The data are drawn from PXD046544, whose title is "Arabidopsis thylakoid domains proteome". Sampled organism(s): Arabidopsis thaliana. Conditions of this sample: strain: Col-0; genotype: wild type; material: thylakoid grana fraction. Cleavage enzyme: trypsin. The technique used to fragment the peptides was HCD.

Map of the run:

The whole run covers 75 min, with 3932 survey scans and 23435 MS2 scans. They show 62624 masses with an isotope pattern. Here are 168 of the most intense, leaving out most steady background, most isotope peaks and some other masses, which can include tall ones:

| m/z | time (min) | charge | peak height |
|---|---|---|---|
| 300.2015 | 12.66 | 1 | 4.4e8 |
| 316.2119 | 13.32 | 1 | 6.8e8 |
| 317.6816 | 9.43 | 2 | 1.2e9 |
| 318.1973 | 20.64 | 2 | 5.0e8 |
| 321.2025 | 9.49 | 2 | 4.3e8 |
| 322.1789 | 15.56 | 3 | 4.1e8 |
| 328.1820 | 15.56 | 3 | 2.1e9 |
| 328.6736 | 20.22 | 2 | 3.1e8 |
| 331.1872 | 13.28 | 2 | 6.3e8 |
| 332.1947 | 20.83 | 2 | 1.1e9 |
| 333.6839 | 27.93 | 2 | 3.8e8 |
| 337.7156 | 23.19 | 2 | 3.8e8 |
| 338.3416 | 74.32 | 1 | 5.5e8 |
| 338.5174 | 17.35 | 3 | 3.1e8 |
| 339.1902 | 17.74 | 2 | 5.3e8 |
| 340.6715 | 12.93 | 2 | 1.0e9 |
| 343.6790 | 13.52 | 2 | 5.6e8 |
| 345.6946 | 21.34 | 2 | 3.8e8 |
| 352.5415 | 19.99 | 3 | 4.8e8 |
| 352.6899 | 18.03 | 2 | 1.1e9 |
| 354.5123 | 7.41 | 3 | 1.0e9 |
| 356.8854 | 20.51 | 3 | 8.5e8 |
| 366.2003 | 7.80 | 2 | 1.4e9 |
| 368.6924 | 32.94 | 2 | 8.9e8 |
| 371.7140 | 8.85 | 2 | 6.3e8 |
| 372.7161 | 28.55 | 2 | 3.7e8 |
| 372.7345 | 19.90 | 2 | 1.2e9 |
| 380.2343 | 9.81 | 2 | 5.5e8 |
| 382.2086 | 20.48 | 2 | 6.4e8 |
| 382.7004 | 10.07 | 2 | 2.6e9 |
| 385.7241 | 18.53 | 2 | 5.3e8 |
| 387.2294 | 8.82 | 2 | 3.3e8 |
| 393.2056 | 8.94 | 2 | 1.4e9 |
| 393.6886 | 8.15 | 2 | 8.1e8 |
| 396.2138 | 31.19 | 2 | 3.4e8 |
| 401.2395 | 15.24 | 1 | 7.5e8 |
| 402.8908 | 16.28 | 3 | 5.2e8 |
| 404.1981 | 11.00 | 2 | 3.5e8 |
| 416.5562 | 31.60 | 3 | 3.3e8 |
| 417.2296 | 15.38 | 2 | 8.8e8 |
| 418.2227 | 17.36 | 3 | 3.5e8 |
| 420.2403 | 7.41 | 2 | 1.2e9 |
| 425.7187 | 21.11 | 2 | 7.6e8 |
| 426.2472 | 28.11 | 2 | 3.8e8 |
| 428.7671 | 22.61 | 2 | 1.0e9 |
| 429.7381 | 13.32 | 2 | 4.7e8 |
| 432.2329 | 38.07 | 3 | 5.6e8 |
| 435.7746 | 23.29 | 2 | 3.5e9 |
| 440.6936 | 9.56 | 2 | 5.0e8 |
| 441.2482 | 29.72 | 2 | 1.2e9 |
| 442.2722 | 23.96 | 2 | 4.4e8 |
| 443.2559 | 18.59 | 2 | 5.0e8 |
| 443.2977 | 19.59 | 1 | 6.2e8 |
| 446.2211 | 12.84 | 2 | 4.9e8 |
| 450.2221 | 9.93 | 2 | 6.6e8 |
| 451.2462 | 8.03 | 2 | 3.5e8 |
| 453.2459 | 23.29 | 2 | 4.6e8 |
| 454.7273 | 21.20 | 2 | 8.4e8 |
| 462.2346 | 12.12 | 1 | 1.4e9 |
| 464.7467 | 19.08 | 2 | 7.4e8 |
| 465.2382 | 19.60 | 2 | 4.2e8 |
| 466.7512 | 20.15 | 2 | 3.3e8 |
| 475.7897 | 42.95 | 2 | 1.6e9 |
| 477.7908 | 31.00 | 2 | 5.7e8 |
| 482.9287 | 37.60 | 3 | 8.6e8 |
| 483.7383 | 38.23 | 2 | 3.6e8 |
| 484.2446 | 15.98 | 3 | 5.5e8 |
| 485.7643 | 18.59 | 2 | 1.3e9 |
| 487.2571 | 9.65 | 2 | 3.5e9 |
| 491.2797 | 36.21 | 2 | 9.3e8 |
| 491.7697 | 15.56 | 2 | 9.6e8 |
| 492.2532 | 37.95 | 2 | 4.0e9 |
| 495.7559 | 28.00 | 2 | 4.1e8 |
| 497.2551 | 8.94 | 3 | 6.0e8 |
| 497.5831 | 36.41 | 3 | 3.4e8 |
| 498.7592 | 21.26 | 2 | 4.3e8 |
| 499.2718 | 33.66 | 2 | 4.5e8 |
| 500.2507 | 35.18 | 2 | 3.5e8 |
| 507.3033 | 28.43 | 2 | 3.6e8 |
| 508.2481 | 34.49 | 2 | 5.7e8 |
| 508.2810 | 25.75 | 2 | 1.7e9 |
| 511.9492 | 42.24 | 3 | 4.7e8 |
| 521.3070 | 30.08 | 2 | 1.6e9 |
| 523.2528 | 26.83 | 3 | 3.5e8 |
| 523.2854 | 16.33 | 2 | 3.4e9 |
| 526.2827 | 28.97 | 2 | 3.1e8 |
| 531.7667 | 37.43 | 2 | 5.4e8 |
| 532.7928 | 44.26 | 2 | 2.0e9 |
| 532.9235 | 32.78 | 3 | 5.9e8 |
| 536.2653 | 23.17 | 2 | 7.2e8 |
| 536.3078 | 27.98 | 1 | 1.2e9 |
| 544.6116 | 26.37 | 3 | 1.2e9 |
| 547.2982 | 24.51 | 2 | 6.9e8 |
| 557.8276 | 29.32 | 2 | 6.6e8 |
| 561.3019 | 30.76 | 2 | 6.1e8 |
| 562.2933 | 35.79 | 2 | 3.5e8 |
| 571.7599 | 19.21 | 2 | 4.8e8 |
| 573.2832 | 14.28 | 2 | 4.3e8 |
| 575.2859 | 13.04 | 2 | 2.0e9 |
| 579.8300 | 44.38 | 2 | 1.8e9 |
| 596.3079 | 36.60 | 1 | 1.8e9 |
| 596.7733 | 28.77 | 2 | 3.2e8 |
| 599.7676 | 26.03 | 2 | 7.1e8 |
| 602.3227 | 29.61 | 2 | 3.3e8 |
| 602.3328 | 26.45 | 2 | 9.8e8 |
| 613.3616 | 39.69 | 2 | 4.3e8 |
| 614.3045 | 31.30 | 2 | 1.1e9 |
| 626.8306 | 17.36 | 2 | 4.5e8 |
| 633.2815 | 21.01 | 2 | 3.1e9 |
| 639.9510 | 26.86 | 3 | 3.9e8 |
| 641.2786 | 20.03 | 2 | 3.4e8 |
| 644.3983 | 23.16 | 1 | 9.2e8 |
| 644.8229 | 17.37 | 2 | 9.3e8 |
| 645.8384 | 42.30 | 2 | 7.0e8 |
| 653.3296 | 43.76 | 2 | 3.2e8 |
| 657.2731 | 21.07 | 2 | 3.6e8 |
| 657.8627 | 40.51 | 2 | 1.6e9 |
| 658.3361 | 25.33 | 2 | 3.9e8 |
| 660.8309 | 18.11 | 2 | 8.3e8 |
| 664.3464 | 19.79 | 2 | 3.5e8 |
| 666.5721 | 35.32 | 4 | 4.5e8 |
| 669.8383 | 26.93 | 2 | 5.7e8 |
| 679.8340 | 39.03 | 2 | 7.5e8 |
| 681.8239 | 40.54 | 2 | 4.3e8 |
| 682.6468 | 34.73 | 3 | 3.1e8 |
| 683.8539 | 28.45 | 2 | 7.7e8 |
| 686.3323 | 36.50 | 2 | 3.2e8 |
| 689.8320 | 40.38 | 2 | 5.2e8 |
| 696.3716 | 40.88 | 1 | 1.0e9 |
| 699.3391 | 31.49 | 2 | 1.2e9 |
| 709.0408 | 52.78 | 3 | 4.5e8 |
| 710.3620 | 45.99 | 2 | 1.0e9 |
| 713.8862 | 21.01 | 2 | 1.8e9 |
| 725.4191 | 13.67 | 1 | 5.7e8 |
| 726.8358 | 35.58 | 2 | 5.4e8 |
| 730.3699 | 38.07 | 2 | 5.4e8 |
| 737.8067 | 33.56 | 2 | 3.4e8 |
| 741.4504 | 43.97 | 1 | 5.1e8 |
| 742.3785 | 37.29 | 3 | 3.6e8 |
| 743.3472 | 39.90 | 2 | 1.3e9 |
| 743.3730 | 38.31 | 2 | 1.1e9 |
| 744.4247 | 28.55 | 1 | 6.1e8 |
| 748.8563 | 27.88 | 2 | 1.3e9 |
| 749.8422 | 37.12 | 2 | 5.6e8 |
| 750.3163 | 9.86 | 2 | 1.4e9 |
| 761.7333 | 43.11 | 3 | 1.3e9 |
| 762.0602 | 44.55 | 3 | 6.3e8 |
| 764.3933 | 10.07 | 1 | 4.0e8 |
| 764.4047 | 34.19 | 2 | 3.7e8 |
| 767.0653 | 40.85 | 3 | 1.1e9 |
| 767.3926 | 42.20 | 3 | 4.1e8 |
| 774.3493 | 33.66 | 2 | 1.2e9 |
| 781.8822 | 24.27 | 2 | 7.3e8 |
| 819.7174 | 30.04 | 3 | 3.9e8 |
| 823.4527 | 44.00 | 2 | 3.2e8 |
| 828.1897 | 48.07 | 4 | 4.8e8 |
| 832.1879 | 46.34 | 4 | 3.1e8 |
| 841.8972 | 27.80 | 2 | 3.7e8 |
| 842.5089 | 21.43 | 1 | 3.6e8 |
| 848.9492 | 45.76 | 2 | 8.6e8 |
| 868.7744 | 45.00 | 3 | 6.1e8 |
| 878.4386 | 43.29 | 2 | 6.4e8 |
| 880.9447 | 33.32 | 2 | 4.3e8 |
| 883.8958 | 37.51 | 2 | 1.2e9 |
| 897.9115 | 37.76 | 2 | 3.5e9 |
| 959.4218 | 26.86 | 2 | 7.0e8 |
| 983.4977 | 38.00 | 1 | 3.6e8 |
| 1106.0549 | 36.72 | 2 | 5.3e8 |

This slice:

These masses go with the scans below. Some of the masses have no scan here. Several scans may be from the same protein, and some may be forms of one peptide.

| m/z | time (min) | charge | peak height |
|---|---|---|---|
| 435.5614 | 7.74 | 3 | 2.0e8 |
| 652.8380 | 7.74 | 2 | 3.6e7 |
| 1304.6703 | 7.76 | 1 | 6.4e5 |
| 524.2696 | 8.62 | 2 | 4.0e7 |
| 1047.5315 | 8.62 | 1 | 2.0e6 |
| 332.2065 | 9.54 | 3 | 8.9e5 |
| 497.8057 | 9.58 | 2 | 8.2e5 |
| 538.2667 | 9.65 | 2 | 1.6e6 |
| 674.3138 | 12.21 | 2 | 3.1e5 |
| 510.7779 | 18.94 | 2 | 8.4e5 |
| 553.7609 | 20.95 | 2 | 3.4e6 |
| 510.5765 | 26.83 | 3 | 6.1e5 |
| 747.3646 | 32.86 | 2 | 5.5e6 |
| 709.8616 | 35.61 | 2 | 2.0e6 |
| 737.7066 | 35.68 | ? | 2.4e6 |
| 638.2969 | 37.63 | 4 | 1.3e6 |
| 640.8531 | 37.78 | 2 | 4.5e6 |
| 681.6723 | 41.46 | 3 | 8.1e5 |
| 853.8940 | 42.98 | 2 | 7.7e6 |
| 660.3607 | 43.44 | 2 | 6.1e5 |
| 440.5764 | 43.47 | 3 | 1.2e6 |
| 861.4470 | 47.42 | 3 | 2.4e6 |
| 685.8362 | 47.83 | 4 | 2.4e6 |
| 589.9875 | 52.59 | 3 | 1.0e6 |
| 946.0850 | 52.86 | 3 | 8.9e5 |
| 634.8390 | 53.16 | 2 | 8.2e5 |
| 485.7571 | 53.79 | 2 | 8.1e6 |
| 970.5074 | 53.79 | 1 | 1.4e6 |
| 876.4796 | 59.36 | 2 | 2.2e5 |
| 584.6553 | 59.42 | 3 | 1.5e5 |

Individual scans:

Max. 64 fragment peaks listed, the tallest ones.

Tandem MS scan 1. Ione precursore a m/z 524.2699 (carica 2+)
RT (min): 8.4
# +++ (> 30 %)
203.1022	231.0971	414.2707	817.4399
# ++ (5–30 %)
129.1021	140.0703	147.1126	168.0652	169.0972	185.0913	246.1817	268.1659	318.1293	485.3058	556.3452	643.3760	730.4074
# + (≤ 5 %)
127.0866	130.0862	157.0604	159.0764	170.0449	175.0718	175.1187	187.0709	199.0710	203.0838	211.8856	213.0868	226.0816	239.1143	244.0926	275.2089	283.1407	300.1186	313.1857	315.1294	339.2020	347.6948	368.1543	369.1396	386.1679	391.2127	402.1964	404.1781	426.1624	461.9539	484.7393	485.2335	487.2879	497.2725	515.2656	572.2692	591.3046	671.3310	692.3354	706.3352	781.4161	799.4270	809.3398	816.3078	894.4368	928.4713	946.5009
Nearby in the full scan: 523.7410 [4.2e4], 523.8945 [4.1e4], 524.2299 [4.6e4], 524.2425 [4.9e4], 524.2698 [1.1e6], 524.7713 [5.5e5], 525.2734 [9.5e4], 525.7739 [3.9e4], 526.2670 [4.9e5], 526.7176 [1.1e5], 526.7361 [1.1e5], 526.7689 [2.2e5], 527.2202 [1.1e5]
Assignment: TESSSAAPAVK (0.99)
From: Photosystem I reaction center subunit II-2, chloroplastic (PSAD2, Q9SA56)
Peak labels: y1-H2O at 129.1021, y1-NH3 at 130.0862, y1 at 147.1126, SS-H2O internal at 157.0604, SA internal at 159.0764, AP internal at 169.0972, SS internal at 175.0718, a2 at 203.1022, b2-H2O at 213.0868, b2 at 231.0971, y2 at 246.1817, PAV internal at 268.1659, b3-H2O at 300.1186, y7-H2O++ at 313.1857, b3 at 318.1293, APAV internal at 339.2020, y4 at 414.2707, y5 at 485.3058, prec-H2O++ at 515.2656, y6 at 556.3452, y7 at 643.3760, y8 at 730.4074, y9-H2O at 799.4270, y9 at 817.4399, y10-H2O at 928.4713

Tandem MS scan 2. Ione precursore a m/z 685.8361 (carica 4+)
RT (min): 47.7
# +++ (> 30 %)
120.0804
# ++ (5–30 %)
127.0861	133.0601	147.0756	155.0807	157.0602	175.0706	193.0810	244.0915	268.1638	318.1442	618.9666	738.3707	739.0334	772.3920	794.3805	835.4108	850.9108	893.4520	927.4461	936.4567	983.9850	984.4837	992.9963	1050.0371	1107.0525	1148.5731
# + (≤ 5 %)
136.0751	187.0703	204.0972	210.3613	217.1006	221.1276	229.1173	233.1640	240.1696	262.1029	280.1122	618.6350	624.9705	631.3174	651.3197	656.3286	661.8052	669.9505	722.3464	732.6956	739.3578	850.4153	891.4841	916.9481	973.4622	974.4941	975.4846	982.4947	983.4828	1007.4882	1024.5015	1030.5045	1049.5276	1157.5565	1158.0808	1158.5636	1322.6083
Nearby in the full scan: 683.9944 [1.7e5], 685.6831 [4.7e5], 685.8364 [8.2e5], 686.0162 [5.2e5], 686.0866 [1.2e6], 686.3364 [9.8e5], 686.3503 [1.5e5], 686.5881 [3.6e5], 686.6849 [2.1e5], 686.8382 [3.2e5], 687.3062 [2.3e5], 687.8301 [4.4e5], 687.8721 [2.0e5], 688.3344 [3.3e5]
Assignment: GPLNNW(ox)ATHLSDPLHTTIIDTFSSS (0.50) or GPLNNWATH(ox)LSDPLHTTIIDTFSSS (0.15) or something else (0.35)
From: Chlorophyll a-b binding protein CP29.2, chloroplastic (LHCB4.2, Q9XF88) (or a close relative), if the peptide is right
Peak labels (first sequence): imm. F at 120.0804, a2 at 127.0861, b2 at 155.0807, y2-H2O at 175.0706, y2 at 193.0810, ID internal at 229.1173, a3 at 240.1696, y3-H2O at 262.1029, b3 at 268.1638, y3 at 280.1122, b12++ at 661.8052, b20+++ at 738.3707, b15++ at 835.4108, b17-H2O++ at 927.4461, b17++ at 936.4567, b18-H2O++ at 983.9850, b18-NH3++ at 984.4837, b18++ at 992.9963, b19++ at 1049.5276, b19++ iso1 at 1050.0371, b20++ at 1107.0525, b21-H2O++ at 1148.5731, b21++ at 1157.5565, b12 at 1322.6083

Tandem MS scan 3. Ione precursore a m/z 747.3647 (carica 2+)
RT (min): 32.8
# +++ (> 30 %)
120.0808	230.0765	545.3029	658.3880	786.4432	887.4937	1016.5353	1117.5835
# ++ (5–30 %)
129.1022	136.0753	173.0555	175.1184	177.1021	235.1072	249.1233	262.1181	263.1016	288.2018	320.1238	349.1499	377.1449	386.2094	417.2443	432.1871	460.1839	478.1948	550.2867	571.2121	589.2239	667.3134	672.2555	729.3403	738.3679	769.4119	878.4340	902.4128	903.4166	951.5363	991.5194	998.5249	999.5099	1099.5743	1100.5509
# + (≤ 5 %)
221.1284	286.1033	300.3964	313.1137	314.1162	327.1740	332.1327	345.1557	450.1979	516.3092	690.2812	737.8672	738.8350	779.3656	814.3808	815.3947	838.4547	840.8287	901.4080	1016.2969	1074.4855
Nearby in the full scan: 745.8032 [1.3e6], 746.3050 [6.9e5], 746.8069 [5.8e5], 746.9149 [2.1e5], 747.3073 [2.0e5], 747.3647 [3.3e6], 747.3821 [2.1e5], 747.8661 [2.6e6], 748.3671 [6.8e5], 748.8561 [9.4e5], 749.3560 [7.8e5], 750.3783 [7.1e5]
Assignment: DGGFTETQLQELR (0.99)
From: Serine/threonine-protein kinase STN7, chloroplastic (STN7, Q9S713)
Peak labels: imm. F at 120.0808, b2 at 173.0555, y1 at 175.1184, FT-CO internal at 221.1284, b3 at 230.0765, FT internal at 249.1233, GGF internal at 262.1181, y2 at 288.2018, a4 at 349.1499, b4 at 377.1449, y3 at 417.2443, a5 at 450.1979, b5-H2O at 460.1839, b5 at 478.1948, y4 at 545.3029, y9-H2O++ at 550.2867, b6-H2O at 589.2239, y5 at 658.3880, y6-NH3 at 769.4119, y6 at 786.4432, y7 at 887.4937, y8-H2O at 998.5249, y8-NH3 at 999.5099, y8 at 1016.5353, y9-H2O at 1099.5743, y9-NH3 at 1100.5509, y9 at 1117.5835

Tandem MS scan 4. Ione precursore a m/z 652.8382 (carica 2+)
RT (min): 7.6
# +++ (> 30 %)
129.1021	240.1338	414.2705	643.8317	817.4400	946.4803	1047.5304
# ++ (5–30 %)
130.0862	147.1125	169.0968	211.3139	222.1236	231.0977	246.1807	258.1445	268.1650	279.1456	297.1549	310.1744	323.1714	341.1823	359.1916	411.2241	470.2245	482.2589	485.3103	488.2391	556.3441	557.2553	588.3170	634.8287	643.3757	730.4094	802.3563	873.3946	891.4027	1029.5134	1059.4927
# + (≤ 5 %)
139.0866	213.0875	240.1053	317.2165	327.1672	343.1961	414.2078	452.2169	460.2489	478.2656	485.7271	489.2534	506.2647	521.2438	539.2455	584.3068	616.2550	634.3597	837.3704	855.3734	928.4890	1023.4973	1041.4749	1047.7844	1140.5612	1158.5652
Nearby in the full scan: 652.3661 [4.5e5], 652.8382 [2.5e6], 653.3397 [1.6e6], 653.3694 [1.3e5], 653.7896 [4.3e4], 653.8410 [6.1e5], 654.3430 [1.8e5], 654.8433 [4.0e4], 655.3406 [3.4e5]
Against scan 1, this peptide measures about 257.14 Da heavier. Shared peaks include that scan's y1, y2, y4, y5, y6, y7, y8 and y9. Moved by the same mass: that scan's b2 to 488.2391 (b4 here).
Assignment: EKTESSSAAPAVK (0.99)
From: Photosystem I reaction center subunit II-2, chloroplastic (PSAD2, Q9SA56)
Peak labels: y1-H2O at 129.1021, y1-NH3 at 130.0862, y1 at 147.1125, AP internal at 169.0968, TE-H2O internal at 213.0875, TE internal at 231.0977, b2-H2O at 240.1338, y2 at 246.1807, b2 at 258.1445, PAV internal at 268.1650, y3 at 317.2165, SAAP internal at 327.1672, b3-H2O at 341.1823, b3 at 359.1916, y4 at 414.2705, b4-H2O at 470.2245, y5 at 485.3103, b10-H2O++ at 485.7271, b4 at 488.2391, b11-H2O++ at 521.2438, y6 at 556.3441, b5-H2O at 557.2553, y12++ at 588.3170, y7 at 643.3757, prec-H2O++ at 643.8317, y8 at 730.4094, b8-H2O at 802.3563, y9 at 817.4400, b9-H2O at 873.3946, b9 at 891.4027, y10 at 946.4803, y11-H2O at 1029.5134, b11-H2O at 1041.4749, y11 at 1047.5304, b11 at 1059.4927, b12-H2O at 1140.5612, b12 at 1158.5652

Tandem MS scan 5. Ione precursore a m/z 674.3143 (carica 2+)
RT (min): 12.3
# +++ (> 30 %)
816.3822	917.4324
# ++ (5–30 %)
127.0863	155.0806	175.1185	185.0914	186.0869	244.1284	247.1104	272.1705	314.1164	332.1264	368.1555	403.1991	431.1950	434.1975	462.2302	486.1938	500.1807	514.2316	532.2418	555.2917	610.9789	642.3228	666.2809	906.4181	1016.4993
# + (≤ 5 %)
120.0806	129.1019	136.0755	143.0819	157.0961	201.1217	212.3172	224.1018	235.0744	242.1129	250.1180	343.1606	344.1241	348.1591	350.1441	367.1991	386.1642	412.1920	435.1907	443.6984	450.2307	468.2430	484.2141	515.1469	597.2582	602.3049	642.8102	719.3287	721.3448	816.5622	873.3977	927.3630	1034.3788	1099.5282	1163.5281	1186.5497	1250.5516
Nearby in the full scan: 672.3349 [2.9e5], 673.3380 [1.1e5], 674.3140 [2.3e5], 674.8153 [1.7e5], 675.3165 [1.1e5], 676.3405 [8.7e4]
Assignment: PSM(ox)VTPGAEATDR (0.99)
From: Fructose-bisphosphate aldolase 1, chloroplastic (FBA1, Q9SJU4)
Peak labels: PG-CO internal at 127.0863, PG internal at 155.0806, a2 at 157.0961, y1 at 175.1185, b2 at 185.0914, VT internal at 201.1217, SM(ox) internal at 235.0744, M(ox)V internal at 247.1104, b3-H2O at 314.1164, b3 at 332.1264, M(ox)VT internal at 348.1591, b4-CH4SO at 367.1991, a4 at 403.1991, b4 at 431.1950, SM(ox)VT internal at 435.1907, y4 at 462.2302, b5-CH4SO at 468.2430, b5-H2O at 514.2316, b5 at 532.2418, y7 at 719.3287, y8 at 816.3822, y9 at 917.4324, y10 at 1016.4993, y11-CH4SO at 1099.5282, y11 at 1163.5281

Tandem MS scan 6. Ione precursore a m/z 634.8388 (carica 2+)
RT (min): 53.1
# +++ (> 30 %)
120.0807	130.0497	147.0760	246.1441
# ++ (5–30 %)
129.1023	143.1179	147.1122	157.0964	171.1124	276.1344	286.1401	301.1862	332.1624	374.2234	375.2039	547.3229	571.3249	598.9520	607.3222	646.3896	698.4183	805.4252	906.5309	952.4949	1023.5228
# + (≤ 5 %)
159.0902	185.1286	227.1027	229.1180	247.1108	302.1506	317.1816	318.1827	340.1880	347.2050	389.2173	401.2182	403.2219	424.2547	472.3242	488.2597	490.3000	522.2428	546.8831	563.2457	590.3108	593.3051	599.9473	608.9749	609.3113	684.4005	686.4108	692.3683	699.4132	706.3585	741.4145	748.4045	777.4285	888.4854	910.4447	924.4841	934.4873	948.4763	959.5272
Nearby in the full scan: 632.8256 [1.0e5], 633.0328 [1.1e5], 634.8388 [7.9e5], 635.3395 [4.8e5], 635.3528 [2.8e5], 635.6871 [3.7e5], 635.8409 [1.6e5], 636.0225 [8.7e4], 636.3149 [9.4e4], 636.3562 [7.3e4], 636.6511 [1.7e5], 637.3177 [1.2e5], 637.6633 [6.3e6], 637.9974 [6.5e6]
Assignment: LAM(ox)VGFLGFAVQ (0.99)
From: Chlorophyll a-b binding protein CP29.2, chloroplastic (LHCB4.2, Q9XF88)
Peak labels: imm. F at 120.0807, VG-CO internal at 129.1023, y1-NH3 at 130.0497, LG-CO internal at 143.1179, y1 at 147.0760, VG internal at 157.0964, LG internal at 171.1124, b2 at 185.1286, y2-NH3 at 229.1180, y2 at 246.1441, M(ox)V internal at 247.1108, GFA internal at 276.1344, y3 at 317.1816, GFL internal at 318.1827, b3 at 332.1624, GFLG internal at 375.2039, LGFA internal at 389.2173, b5-CH4SO at 424.2547, b6-CH4SO at 571.3249, b7 at 748.4045, a8 at 777.4285, b8 at 805.4252, b9-H2O at 934.4873, b9 at 952.4949, b10-CH4SO at 959.5272, b10 at 1023.5228

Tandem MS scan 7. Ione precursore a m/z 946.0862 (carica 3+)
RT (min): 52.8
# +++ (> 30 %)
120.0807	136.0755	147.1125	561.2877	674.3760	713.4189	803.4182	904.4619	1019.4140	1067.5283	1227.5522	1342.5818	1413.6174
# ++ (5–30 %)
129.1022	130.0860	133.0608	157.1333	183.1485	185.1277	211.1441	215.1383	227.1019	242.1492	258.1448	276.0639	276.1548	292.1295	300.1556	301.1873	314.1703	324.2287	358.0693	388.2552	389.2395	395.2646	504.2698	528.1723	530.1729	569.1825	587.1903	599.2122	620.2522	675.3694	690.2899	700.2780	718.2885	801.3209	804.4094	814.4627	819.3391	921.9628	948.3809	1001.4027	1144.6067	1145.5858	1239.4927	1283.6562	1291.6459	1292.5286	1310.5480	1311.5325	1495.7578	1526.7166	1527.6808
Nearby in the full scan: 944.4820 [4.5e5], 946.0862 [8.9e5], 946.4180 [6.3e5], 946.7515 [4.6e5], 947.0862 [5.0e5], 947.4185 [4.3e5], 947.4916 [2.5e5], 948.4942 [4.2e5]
Assignment: ESEDSGITEAYGAIADC(cam)YTELGDLEK (0.99)
From: Protein FLUORESCENT IN BLUE LIGHT, chloroplastic (FLU, Q940U6)
Peak labels: y1-H2O at 129.1022, y1-NH3 at 130.0860, imm. Y at 136.0755, y1 at 147.1125, AI-CO internal at 157.1333, AI internal at 185.1277, IT internal at 215.1383, GAI internal at 242.1492, y2-H2O at 258.1448, DC(cam) internal at 276.0639, y2 at 276.1548, AYG internal at 292.1295, IAD internal at 300.1556, y3 at 389.2395, y4 at 504.2698, b5-H2O at 530.1729, y5 at 561.2877, b6-H2O at 587.1903, y6 at 674.3760, a7 at 690.2899, b7-H2O at 700.2780, b7 at 718.2885, b8-H2O at 801.3209, y7 at 803.4182, b8 at 819.3391, y8 at 904.4619, b9 at 948.3809, b10-H2O at 1001.4027, b10 at 1019.4140, y9 at 1067.5283, y10 at 1227.5522, b12 at 1239.4927, b13-H2O at 1292.5286, b13 at 1310.5480, y11 at 1342.5818, y12 at 1413.6174, y13 at 1526.7166

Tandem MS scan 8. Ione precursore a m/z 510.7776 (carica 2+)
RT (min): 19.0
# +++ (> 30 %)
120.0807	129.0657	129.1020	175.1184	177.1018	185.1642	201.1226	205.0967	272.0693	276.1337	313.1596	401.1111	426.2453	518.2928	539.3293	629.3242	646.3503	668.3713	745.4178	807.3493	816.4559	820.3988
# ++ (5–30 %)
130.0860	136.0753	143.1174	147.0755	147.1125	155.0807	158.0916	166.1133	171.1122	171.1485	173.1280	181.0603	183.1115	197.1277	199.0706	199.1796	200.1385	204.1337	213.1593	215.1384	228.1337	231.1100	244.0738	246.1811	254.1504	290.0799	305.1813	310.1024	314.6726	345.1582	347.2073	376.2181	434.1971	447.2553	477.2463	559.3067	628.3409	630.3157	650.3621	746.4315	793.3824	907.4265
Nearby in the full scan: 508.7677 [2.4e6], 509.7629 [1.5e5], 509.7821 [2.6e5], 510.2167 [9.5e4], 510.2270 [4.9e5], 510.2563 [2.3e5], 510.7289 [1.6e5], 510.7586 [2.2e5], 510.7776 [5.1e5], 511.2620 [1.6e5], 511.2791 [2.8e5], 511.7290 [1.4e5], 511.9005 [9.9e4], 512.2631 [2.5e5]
Assignment: GFAVQAAATGK (0.99)
From: Chlorophyll a-b binding protein CP29.2, chloroplastic (LHCB4.2, Q9XF88) (or a close relative)
Peak labels: imm. F at 120.0807, y1-H2O at 129.1020, y1-NH3 at 130.0860, AV-CO internal at 143.1174, y1 at 147.1125, AV internal at 171.1122, a2 at 177.1018, VQ-CO internal at 200.1385, y2 at 204.1337, b2 at 205.0967, VQ internal at 228.1337, b3 at 276.1337, y3 at 305.1813, y7-H2O++ at 314.6726, y4 at 376.2181, y5 at 447.2553, y6 at 518.2928, y7-H2O at 628.3409, y7-NH3 at 629.3242, y7 at 646.3503, y8 at 745.4178, y9 at 816.4559

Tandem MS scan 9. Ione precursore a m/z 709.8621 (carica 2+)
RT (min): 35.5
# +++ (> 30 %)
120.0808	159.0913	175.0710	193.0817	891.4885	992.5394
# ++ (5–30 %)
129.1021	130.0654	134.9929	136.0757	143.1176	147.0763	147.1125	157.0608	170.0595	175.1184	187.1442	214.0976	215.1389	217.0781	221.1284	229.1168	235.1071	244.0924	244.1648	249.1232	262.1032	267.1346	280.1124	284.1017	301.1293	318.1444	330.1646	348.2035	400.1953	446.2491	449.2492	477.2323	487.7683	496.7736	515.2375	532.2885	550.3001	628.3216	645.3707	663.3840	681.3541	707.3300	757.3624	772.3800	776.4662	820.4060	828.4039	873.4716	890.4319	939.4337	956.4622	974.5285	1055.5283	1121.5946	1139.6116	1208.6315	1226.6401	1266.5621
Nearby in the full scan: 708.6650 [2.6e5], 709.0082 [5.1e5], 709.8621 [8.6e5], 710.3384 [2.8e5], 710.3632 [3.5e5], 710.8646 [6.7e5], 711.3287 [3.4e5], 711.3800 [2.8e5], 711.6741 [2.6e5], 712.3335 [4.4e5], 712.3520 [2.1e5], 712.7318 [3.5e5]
Assignment: PLHTTIIDTFSSS (0.99)
From: Chlorophyll a-b binding protein CP29.2, chloroplastic (LHCB4.2, Q9XF88) (or a close relative)
Peak labels: imm. F at 120.0808, y2-H2O at 175.0710, TI-CO internal at 187.1442, y2 at 193.0817, TI internal at 215.1389, TF-CO internal at 221.1284, ID internal at 229.1168, FS internal at 235.1071, TF internal at 249.1232, y3-H2O at 262.1032, y3 at 280.1124, IDT internal at 330.1646, b3 at 348.2035, b8++ at 446.2491, b4 at 449.2492, IDTF internal at 477.2323, b9-H2O++ at 487.7683, b9++ at 496.7736, b5-H2O at 532.2885, b5 at 550.3001, b6-H2O at 645.3707, b6 at 663.3840, b7 at 776.4662, b8-H2O at 873.4716, b8 at 891.4885, b9-H2O at 974.5285, b9 at 992.5394, b10-H2O at 1121.5946, b10 at 1139.6116, b11-H2O at 1208.6315, b11 at 1226.6401

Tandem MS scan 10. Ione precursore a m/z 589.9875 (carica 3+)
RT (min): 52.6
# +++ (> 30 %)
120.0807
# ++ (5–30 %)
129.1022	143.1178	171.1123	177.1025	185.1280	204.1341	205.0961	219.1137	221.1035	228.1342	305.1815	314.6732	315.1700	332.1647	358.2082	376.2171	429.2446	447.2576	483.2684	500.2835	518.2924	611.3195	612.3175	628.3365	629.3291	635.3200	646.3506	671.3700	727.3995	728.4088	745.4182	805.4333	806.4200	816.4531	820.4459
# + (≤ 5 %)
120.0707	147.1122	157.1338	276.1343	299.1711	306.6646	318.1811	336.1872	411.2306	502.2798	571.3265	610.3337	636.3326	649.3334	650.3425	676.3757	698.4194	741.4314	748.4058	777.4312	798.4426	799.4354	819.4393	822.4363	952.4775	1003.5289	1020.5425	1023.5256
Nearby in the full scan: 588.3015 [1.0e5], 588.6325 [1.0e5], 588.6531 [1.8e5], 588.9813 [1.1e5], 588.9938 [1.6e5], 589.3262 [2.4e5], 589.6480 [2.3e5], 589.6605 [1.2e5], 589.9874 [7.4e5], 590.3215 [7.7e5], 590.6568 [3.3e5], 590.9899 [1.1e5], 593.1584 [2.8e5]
Compared with scan 6, this peptide measures about 499.28 Da heavier. Shared peaks include that scan's b2, b3, b7, b8 and b10. Moved by the same mass: scan 6's y1 to 646.3506 (y7 here), y2 to 745.4182 (y8 here), y3 to 816.4531 (y9 here).
Assignment: LAM(ox)VGFLGFAVQAAATGK (0.99)
From: Chlorophyll a-b binding protein CP29.2, chloroplastic (LHCB4.2, Q9XF88)
Peak labels: imm. F at 120.0807, y1-H2O at 129.1022, LG-CO internal at 143.1178, y1 at 147.1122, a2 at 157.1338, LG internal at 171.1123, GF-CO internal at 177.1025, b2 at 185.1280, y2 at 204.1341, GF internal at 205.0961, FA internal at 219.1137, VQ internal at 228.1342, GFA internal at 276.1343, AVQ internal at 299.1711, y3 at 305.1815, y7-H2O++ at 314.6732, y7-NH3++ at 315.1700, GFL internal at 318.1811, b3 at 332.1647, y4-H2O at 358.2082, y4 at 376.2171, y5-H2O at 429.2446, y5 at 447.2576, y6-H2O at 500.2835, y6 at 518.2924, b6-CH4SO at 571.3265, y7-H2O at 628.3365, y7-NH3 at 629.3291, b6 at 635.3200, y7 at 646.3506, y8-H2O at 727.3995, b8-CH4SO at 741.4314, y8 at 745.4182, b7 at 748.4058, a8 at 777.4312, y9-H2O at 798.4426, y9-NH3 at 799.4354, b8 at 805.4333, y9 at 816.4531, y11-NH3 at 1003.5289, y11 at 1020.5425, b10 at 1023.5256

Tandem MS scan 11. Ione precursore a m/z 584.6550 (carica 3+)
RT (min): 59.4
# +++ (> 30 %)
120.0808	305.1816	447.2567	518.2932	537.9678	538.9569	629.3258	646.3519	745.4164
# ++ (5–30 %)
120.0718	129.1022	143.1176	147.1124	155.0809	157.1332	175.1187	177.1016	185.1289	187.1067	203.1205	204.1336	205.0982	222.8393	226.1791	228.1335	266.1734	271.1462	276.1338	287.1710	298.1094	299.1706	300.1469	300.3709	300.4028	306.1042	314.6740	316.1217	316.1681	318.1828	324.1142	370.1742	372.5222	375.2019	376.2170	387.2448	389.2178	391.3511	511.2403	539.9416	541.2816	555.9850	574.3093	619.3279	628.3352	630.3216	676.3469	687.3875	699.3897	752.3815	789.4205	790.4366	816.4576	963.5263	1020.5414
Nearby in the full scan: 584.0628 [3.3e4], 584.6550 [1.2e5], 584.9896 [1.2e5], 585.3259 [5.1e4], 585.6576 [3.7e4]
Relative to scan 10, the neutral mass is about 16.00 Da lighter. Shared peaks include that scan's y3, y4, y5, y6, y7, y8, y9 and y11. Moved by the same mass: that scan's b3 to 316.1681, b6 to 619.3279.
Assignment: LAMVGFLGFAVQAAATGK (0.99)
From: Chlorophyll a-b binding protein CP29.2, chloroplastic (LHCB4.2, Q9XF88)
Peak labels: imm. F at 120.0808, y1-H2O at 129.1022, y1 at 147.1124, a2 at 157.1332, GF-CO internal at 177.1016, b2 at 185.1289, y2-NH3 at 187.1067, y2 at 204.1336, GF internal at 205.0982, VQ internal at 228.1335, GFA internal at 276.1338, y3-H2O at 287.1710, AVQ internal at 299.1706, y3 at 305.1816, y7-H2O++ at 314.6740, b3 at 316.1681, GFL internal at 318.1828, GFLG internal at 375.2019, y4 at 376.2170, LGFA internal at 389.2178, y5 at 447.2567, y6 at 518.2932, b6 at 619.3279, y7-H2O at 628.3352, y7-NH3 at 629.3258, y7 at 646.3519, y8 at 745.4164, y9 at 816.4576, y10 at 963.5263, y11 at 1020.5414

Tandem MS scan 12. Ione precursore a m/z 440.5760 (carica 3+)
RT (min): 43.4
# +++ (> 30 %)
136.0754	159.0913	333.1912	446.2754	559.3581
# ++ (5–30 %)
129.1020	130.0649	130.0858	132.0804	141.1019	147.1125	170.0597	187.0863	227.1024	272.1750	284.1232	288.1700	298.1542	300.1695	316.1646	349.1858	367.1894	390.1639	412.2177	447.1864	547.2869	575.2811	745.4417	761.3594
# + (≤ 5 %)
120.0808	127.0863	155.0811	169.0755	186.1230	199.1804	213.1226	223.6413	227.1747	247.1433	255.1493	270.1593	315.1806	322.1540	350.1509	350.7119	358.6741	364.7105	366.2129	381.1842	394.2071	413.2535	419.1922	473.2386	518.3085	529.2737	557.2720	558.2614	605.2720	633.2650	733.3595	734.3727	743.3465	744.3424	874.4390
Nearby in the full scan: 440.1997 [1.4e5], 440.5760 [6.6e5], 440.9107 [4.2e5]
Assignment: KGPEYWLLWK (0.99)
From: Serine/threonine-protein kinase STN7, chloroplastic (STN7, Q9S713)
Peak labels: GP-CO internal at 127.0863, y1-H2O at 129.1020, y1-NH3 at 130.0858, imm. Y at 136.0754, y1 at 147.1125, GP internal at 155.0811, imm. W at 159.0913, b2 at 186.1230, LL-CO internal at 199.1804, y3++ at 223.6413, PE internal at 227.1024, LL internal at 227.1747, WL-CO internal at 272.1750, GPE internal at 284.1232, WL internal at 300.1695, y2-H2O at 315.1806, y2-NH3 at 316.1646, YW-CO internal at 322.1540, y2 at 333.1912, YW internal at 350.1509, y5-NH3++ at 364.7105, b6++ at 381.1842, PEY internal at 390.1639, b4-H2O at 394.2071, b4 at 412.2177, WLL internal at 413.2535, y3 at 446.2754, GPEY internal at 447.1864, a5 at 547.2869, b5-H2O at 557.2720, y4 at 559.3581, b5 at 575.2811, b6-H2O at 743.3465, y5 at 745.4417, b6 at 761.3594, b7 at 874.4390

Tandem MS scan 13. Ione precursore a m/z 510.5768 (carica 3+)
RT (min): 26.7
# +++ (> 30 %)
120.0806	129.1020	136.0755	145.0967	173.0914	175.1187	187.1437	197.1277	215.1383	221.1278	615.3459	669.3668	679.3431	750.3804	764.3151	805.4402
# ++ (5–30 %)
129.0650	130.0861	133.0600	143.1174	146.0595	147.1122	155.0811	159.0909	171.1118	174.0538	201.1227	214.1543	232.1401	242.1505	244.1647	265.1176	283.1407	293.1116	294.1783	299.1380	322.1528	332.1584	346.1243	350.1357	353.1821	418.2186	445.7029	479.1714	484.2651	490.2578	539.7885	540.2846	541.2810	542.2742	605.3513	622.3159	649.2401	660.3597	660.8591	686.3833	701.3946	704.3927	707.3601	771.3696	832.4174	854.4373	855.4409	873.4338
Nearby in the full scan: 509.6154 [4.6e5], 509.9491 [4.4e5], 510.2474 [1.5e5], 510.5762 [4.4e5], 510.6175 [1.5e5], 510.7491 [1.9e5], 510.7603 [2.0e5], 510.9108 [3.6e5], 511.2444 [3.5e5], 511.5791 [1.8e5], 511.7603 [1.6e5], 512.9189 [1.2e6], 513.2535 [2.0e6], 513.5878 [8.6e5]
Assignment: YEGESTLAGLM(ox)QSK (0.99)
From: Serine/threonine-protein kinase STN7, chloroplastic (STN7, Q9S713)
Peak labels: y1-H2O at 129.1020, y1-NH3 at 130.0861, imm. Y at 136.0755, y1 at 147.1122, y3-NH3++ at 173.0914, LAG internal at 242.1505, a2 at 265.1176, b2 at 293.1116, b3 at 350.1357, b4 at 479.1714, y6-CH4SO at 615.3459, y5 at 622.3159, b6-H2O at 649.2401, y6 at 679.3431, y7-CH4SO at 686.3833, y7 at 750.3804

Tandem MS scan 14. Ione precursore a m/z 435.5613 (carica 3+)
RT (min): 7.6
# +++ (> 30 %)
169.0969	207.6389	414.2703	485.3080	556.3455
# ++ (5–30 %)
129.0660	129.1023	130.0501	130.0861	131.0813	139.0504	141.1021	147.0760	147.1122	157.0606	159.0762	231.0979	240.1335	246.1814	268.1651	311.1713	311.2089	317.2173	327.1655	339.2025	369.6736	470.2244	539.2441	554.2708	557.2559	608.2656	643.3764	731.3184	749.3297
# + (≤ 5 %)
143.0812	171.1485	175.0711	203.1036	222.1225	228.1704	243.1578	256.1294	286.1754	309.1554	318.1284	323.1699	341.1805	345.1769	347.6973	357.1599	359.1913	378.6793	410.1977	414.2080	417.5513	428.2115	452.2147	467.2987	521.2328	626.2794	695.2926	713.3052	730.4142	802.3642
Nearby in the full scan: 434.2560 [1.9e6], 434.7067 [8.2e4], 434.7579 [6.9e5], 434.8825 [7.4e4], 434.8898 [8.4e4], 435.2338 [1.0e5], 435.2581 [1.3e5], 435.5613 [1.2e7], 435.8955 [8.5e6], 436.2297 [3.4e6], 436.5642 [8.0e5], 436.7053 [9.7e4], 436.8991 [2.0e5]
The same neutral mass as scan 4, in a different charge state and at about the same time. Shared peaks include that scan's y1, y2, y3, y4, y5, y6, y7 and y8.
Assignment: EKTESSSAAPAVK (0.99)
From: Photosystem I reaction center subunit II-2, chloroplastic (PSAD2, Q9SA56)
Peak labels: y1-H2O at 129.1023, y1-NH3 at 130.0861, SA-CO internal at 131.0813, AP-CO internal at 141.1021, AA internal at 143.0812, SS-CO internal at 147.0760, y1 at 147.1122, SS-H2O internal at 157.0606, SA internal at 159.0762, AP internal at 169.0969, SS internal at 175.0711, TE-CO internal at 203.1036, y4++ at 207.6389, y2-H2O at 228.1704, TE internal at 231.0979, b2-H2O at 240.1335, y5++ at 243.1578, y2 at 246.1814, PAV internal at 268.1651, AAPA internal at 311.1713, y3 at 317.2173, TES internal at 318.1284, SAAP internal at 327.1655, APAV internal at 339.2025, b3-H2O at 341.1805, b3 at 359.1913, y4 at 414.2703, b4-H2O at 470.2244, y5 at 485.3080, y6 at 556.3455, b5-H2O at 557.2559, y7 at 643.3764, y8 at 730.4142, b7-H2O at 731.3184, b7 at 749.3297, b8-H2O at 802.3642

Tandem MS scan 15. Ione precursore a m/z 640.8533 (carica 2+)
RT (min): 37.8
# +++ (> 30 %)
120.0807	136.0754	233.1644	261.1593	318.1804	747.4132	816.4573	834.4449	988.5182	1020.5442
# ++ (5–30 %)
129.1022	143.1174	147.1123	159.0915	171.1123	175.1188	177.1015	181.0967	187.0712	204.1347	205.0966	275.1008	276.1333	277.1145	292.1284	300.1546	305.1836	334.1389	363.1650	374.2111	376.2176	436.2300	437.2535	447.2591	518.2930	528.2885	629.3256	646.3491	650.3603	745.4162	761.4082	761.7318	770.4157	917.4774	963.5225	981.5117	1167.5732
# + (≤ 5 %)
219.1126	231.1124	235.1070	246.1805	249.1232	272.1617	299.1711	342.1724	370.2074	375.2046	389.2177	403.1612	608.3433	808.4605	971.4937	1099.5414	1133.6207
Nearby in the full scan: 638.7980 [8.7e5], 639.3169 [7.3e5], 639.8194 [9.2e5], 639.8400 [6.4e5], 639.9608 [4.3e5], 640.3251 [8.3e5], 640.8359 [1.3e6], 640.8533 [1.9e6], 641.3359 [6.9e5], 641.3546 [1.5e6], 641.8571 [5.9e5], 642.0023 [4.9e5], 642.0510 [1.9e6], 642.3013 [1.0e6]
Compared with scan 8, the neutral mass is about 260.15 Da heavier. The peaks in common include that scan's y2, y3, y4, y5, y6, y7, y8 and y9.
Assignment: FLGFAVQAAATGK (0.99)
From: Chlorophyll a-b binding protein CP29.2, chloroplastic (LHCB4.2, Q9XF88) (or a close relative)
Peak labels: imm. F at 120.0807, y1-H2O at 129.1022, LG-CO internal at 143.1174, y1 at 147.1123, LG internal at 171.1123, GF-CO internal at 177.1015, y2 at 204.1347, GF internal at 205.0966, FA internal at 219.1126, a2 at 233.1644, b2 at 261.1593, GFA internal at 276.1333, AVQ internal at 299.1711, y3 at 305.1836, b3 at 318.1804, AVQA internal at 370.2074, GFAV internal at 375.2046, y4 at 376.2176, LGFA internal at 389.2177, y5 at 447.2591, y6 at 518.2930, y7-NH3 at 629.3256, y7 at 646.3491, y8 at 745.4162, y9 at 816.4573, b8 at 834.4449, y10 at 963.5225, y11 at 1020.5442, y12 at 1133.6207

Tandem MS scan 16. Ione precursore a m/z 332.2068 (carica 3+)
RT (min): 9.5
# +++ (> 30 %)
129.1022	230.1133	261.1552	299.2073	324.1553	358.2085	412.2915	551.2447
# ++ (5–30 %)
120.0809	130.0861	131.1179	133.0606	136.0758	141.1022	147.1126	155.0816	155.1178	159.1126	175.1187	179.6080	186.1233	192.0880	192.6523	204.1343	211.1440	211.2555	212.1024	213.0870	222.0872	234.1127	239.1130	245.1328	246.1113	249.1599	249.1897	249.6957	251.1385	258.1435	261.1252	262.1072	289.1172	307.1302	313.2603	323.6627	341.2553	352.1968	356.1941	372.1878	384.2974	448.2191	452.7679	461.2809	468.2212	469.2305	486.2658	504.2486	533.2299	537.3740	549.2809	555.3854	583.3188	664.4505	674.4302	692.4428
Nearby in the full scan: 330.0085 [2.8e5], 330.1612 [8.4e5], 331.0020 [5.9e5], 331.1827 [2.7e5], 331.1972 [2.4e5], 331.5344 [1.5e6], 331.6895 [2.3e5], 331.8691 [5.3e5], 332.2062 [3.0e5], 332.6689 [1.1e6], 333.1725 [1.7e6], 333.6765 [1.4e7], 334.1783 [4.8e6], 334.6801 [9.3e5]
Assignment: KVLAPPNQK (0.98)
From: PsbP-like protein 1, chloroplastic (PPL1, P82538)
Peak labels: y1-H2O at 129.1022, y1-NH3 at 130.0861, y1 at 147.1126, b2-NH3 at 211.1440, y2-NH3 at 258.1435, a3 at 313.2603, b3 at 341.2553, y3-NH3 at 372.1878, a4 at 384.2974, b4 at 412.2915, y4 at 486.2658, y5 at 583.3188

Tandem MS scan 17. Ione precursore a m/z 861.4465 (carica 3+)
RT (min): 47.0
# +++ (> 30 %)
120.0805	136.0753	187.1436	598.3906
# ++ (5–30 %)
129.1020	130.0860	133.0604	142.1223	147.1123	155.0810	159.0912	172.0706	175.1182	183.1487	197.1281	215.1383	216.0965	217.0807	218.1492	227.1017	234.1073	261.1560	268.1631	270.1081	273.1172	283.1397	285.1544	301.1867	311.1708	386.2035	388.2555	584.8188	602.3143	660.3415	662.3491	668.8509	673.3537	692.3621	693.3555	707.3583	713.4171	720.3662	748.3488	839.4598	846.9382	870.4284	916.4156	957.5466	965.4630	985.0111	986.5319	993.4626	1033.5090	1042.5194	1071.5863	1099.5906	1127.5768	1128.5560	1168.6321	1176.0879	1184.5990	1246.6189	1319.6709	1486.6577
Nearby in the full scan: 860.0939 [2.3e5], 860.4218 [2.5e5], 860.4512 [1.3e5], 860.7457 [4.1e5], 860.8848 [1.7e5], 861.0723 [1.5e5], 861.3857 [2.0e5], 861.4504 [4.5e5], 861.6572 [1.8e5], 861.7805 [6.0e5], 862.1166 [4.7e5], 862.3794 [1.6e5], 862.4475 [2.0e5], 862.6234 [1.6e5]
Assignment: ITNGLDFEDKLHQGGPFDPLGLAK (0.75) or something else (0.25)
Peak labels: imm. F at 120.0805, y1-H2O at 129.1020, y1-NH3 at 130.0860, y1 at 147.1123, GP internal at 155.0810, NG internal at 172.0706, a2 at 187.1436, b2-H2O at 197.1281, b2 at 215.1383, TN internal at 216.0965, y2 at 218.1492, PLG internal at 268.1631, TNG internal at 273.1172, NGL internal at 285.1544, a3 at 301.1867, b3-H2O at 311.1708, b4 at 386.2035, y4 at 388.2555, y6 at 598.3906, y13-NH3++ at 660.3415, y13++ at 668.8509, y7 at 713.4171, y9 at 957.5466, y18++ at 985.0111, y19-H2O++ at 1033.5090, y19++ at 1042.5194, y11 at 1071.5863, y21++ at 1127.5768, y22-NH3++ at 1176.0879, y22++ at 1184.5990, b11 at 1246.6189, y13-NH3 at 1319.6709

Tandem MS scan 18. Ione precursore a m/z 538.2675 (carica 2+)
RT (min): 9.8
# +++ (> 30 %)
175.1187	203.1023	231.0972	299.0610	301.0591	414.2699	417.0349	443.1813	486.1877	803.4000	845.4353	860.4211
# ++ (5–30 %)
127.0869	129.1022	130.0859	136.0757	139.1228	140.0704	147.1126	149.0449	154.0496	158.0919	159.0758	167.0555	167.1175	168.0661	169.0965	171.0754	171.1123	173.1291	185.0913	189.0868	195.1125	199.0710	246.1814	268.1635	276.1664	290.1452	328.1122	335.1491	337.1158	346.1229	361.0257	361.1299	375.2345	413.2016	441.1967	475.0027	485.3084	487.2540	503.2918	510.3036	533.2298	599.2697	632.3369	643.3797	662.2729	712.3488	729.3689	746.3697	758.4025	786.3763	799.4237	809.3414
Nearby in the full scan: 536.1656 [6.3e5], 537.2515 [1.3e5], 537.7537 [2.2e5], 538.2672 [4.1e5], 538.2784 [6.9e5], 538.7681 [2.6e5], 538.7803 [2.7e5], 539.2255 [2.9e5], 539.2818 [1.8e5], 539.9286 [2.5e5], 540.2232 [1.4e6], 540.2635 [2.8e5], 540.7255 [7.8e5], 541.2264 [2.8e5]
Against scan 1, this peptide measures about 28.00 Da heavier. Shared peaks include scan 1's b2, y1, y2, y4, y5 and y7. Shifted by that mass: scan 1's b3 to 346.1229, y9 to 845.4353.
Assignment: TES(fo)SSAAPAVK (0.55) or TESS(fo)SAAPAVK (0.35) or something else (0.10)
From: Photosystem I reaction center subunit II-2, chloroplastic (PSAD2, Q9SA56)
Peak labels (first sequence): y1-H2O at 129.1022, y1-NH3 at 130.0859, y1 at 147.1126, a2 at 203.1023, b2 at 231.0972, y2 at 246.1814, PAV internal at 268.1635, b3-H2O at 328.1122, b3 at 346.1229, y4 at 414.2699, y5 at 485.3084, y7 at 643.3797, y9 at 845.4353

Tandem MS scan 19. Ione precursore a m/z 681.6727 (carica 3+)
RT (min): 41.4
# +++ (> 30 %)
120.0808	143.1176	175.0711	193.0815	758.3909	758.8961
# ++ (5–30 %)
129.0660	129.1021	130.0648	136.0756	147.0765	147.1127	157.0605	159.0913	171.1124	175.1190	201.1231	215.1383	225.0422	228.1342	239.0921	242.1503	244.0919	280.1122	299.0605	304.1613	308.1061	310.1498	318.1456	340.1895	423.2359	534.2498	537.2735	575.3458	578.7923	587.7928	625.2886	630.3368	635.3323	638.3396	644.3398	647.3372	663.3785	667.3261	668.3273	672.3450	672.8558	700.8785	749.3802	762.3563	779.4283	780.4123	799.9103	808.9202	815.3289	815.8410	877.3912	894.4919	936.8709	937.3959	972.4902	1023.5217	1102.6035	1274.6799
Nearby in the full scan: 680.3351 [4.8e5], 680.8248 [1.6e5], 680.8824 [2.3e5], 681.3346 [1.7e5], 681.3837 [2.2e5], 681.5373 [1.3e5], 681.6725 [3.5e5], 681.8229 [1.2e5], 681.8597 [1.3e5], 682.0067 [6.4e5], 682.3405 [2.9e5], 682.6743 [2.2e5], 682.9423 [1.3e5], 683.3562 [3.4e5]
Against scan 9, the neutral mass is about 624.29 Da heavier. The peaks in common include that scan's y2 and y3. Shifted by that mass, divided by the ion's charge: that scan's b3 to 972.4902 (b9 here), b8++ to 758.3909 (b14++ here), b9++ to 808.9202 (b15++ here).
Assignment: ATHLSDPLHTTIIDTFSSS (0.99)
From: Chlorophyll a-b binding protein CP29.2, chloroplastic (LHCB4.2, Q9XF88) (or a close relative)
Peak labels: imm. F at 120.0808, y2-H2O at 175.0711, y2 at 193.0815, LS internal at 201.1231, TI internal at 215.1383, y3 at 280.1122, b3 at 310.1498, b4 at 423.2359, b10++ at 537.2735, b11-H2O++ at 578.7923, b11++ at 587.7928, b6 at 625.2886, b12-H2O++ at 635.3323, b12++ at 644.3398, PLHTTI internal at 663.3785, b13++ at 700.8785, b14-H2O++ at 749.3802, b14++ at 758.3909, b14++ iso1 at 758.8961, b15-H2O++ at 799.9103, b15++ at 808.9202, b9 at 972.4902

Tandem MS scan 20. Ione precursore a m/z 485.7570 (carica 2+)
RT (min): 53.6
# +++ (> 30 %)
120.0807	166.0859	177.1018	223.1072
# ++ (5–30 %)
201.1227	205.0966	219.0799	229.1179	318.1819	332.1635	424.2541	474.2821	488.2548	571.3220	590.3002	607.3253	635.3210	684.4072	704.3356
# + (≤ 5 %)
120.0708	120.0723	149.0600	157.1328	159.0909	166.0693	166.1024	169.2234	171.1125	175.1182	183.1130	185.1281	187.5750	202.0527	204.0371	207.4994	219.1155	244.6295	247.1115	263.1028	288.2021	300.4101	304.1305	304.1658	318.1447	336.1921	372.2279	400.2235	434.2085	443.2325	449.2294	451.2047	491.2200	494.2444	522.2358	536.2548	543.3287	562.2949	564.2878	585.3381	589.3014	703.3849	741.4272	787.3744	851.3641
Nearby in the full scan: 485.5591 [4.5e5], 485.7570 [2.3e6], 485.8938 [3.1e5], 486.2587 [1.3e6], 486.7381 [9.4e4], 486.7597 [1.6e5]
Compared with scan 10, this peptide measures about 797.44 Da lighter. Shared peaks include scan 10's b2, b3 and b6. Shifted by that mass: scan 10's y11 to 223.1072 (y2 here).
Assignment: LAM(ox)VGFLGF (0.99)
From: Chlorophyll a-b binding protein CP29.2, chloroplastic (LHCB4.2, Q9XF88)
Peak labels: imm. F at 120.0807, a2 at 157.1328, y1 at 166.0859, LG internal at 171.1125, b2 at 185.1281, y2-H2O at 205.0966, AM(ox) internal at 219.0799, M(ox)V-CO internal at 219.1155, y2 at 223.1072, M(ox)V internal at 247.1115, M(ox)VG internal at 304.1305, a3 at 304.1658, y3-H2O at 318.1819, b3 at 332.1635, y3 at 336.1921, b5-CH4SO at 424.2541, b5 at 488.2548, b6-CH4SO at 571.3220, a6 at 607.3253, b6 at 635.3210, b7-CH4SO at 684.4072, b8-CH4SO at 741.4272

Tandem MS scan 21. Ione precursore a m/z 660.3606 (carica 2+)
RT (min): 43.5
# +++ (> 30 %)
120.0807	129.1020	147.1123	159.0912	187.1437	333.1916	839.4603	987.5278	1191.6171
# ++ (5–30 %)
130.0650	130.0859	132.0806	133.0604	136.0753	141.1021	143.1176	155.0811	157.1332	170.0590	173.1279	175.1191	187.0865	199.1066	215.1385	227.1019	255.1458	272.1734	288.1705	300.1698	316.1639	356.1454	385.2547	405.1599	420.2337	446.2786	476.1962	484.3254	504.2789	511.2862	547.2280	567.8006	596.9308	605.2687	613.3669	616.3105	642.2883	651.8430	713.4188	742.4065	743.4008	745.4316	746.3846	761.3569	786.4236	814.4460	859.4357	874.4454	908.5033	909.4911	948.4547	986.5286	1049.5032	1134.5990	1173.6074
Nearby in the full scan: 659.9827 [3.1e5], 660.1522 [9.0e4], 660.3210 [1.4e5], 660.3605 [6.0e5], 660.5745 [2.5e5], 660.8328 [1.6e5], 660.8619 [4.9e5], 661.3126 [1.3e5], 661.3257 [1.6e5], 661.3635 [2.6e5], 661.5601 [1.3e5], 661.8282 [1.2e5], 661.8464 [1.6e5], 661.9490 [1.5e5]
Same neutral mass as scan 12, in a different charge state and at about the same time. Shared peaks include scan 12's b6, b7, y1, y2, y3 and y5.
Assignment: KGPEYWLLWK (0.99)
From: Serine/threonine-protein kinase STN7, chloroplastic (STN7, Q9S713)
Peak labels: y1-H2O at 129.1020, y1-NH3 at 130.0859, imm. Y at 136.0753, y1 at 147.1123, imm. W at 159.0912, y2-NH3 at 316.1639, y2 at 333.1916, y3 at 446.2786, y8++ at 567.8006, prec-NH3++ at 651.8430, y5 at 745.4316, b6 at 761.3569, b7 at 874.4454, y6 at 908.5033, b8 at 987.5278, y8 at 1134.5990, b9 at 1173.6074, y9 at 1191.6171

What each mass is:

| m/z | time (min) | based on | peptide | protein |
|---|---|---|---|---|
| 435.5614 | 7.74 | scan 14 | EKTESSSAAPAVK | PSAD2 |
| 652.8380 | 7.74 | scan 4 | EKTESSSAAPAVK | PSAD2 |
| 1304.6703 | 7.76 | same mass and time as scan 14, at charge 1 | EKTESSSAAPAVK | PSAD2 |
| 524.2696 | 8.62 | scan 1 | TESSSAAPAVK | PSAD2 |
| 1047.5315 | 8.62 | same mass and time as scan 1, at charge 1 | TESSSAAPAVK | PSAD2 |
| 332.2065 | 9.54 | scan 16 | KVLAPPNQK | PPL1 |
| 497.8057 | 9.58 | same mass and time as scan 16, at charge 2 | KVLAPPNQK | PPL1 |
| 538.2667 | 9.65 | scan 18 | TES(fo)SSAAPAVK (site uncertain) | PSAD2 |
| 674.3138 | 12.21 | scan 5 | PSM(ox)VTPGAEATDR | FBA1 |
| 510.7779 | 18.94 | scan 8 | GFAVQAAATGK | LHCB4.2 (or a close relative) |
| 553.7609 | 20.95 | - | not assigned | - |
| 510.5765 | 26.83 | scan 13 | YEGESTLAGLM(ox)QSK | STN7 |
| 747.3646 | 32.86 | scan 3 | DGGFTETQLQELR | STN7 |
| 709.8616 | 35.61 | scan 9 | PLHTTIIDTFSSS | LHCB4.2 (or a close relative) |
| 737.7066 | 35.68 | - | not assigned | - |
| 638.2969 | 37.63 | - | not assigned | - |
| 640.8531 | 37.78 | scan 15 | FLGFAVQAAATGK | LHCB4.2 (or a close relative) |
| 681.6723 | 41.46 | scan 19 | ATHLSDPLHTTIIDTFSSS | LHCB4.2 (or a close relative) |
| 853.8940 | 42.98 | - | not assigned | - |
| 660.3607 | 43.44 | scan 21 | KGPEYWLLWK | STN7 |
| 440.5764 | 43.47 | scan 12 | KGPEYWLLWK | STN7 |
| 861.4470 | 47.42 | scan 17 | ITNGLDFEDKLHQGGPFDPLGLAK (uncertain) | - |
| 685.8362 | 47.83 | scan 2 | GPLNNW(ox)ATHLSDPLHTTIIDTFSSS (only a guess) | LHCB4.2 (or a close relative), if the peptide is right |
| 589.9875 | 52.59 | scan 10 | LAM(ox)VGFLGFAVQAAATGK | LHCB4.2 |
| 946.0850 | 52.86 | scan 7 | ESEDSGITEAYGAIADC(cam)YTELGDLEK | FLU |
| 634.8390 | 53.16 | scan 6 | LAM(ox)VGFLGFAVQ | LHCB4.2 |
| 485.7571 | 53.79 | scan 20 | LAM(ox)VGFLGF | LHCB4.2 |
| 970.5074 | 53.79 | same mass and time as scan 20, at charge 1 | LAM(ox)VGFLGF | LHCB4.2 |
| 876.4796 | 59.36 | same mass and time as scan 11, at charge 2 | LAMVGFLGFAVQAAATGK | LHCB4.2 |
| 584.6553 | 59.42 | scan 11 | LAMVGFLGFAVQAAATGK | LHCB4.2 |

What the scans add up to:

- Scans 1, 4, 14 and 18: 2 peptides of Photosystem I reaction center subunit II-2, chloroplastic (PSAD2, Q9SA56). These scans cover residues 45-57 of its 204 residues.
- Scans 3, 12, 13 and 21: 3 peptides of Serine/threonine-protein kinase STN7, chloroplastic (STN7, Q9S713). These scans cover residues 205-228 and 497-509 of its 562 residues.
- Scans 6, 8, 9, 10, 11, 15, 19 and 20: 7 peptides of Chlorophyll a-b binding protein CP29.2, chloroplastic (LHCB4.2, Q9XF88). These scans cover residues 245-262 and 269-287 of its 287 residues. 4 of the peptides could also come from a close relative. Scan 2 may belong here too.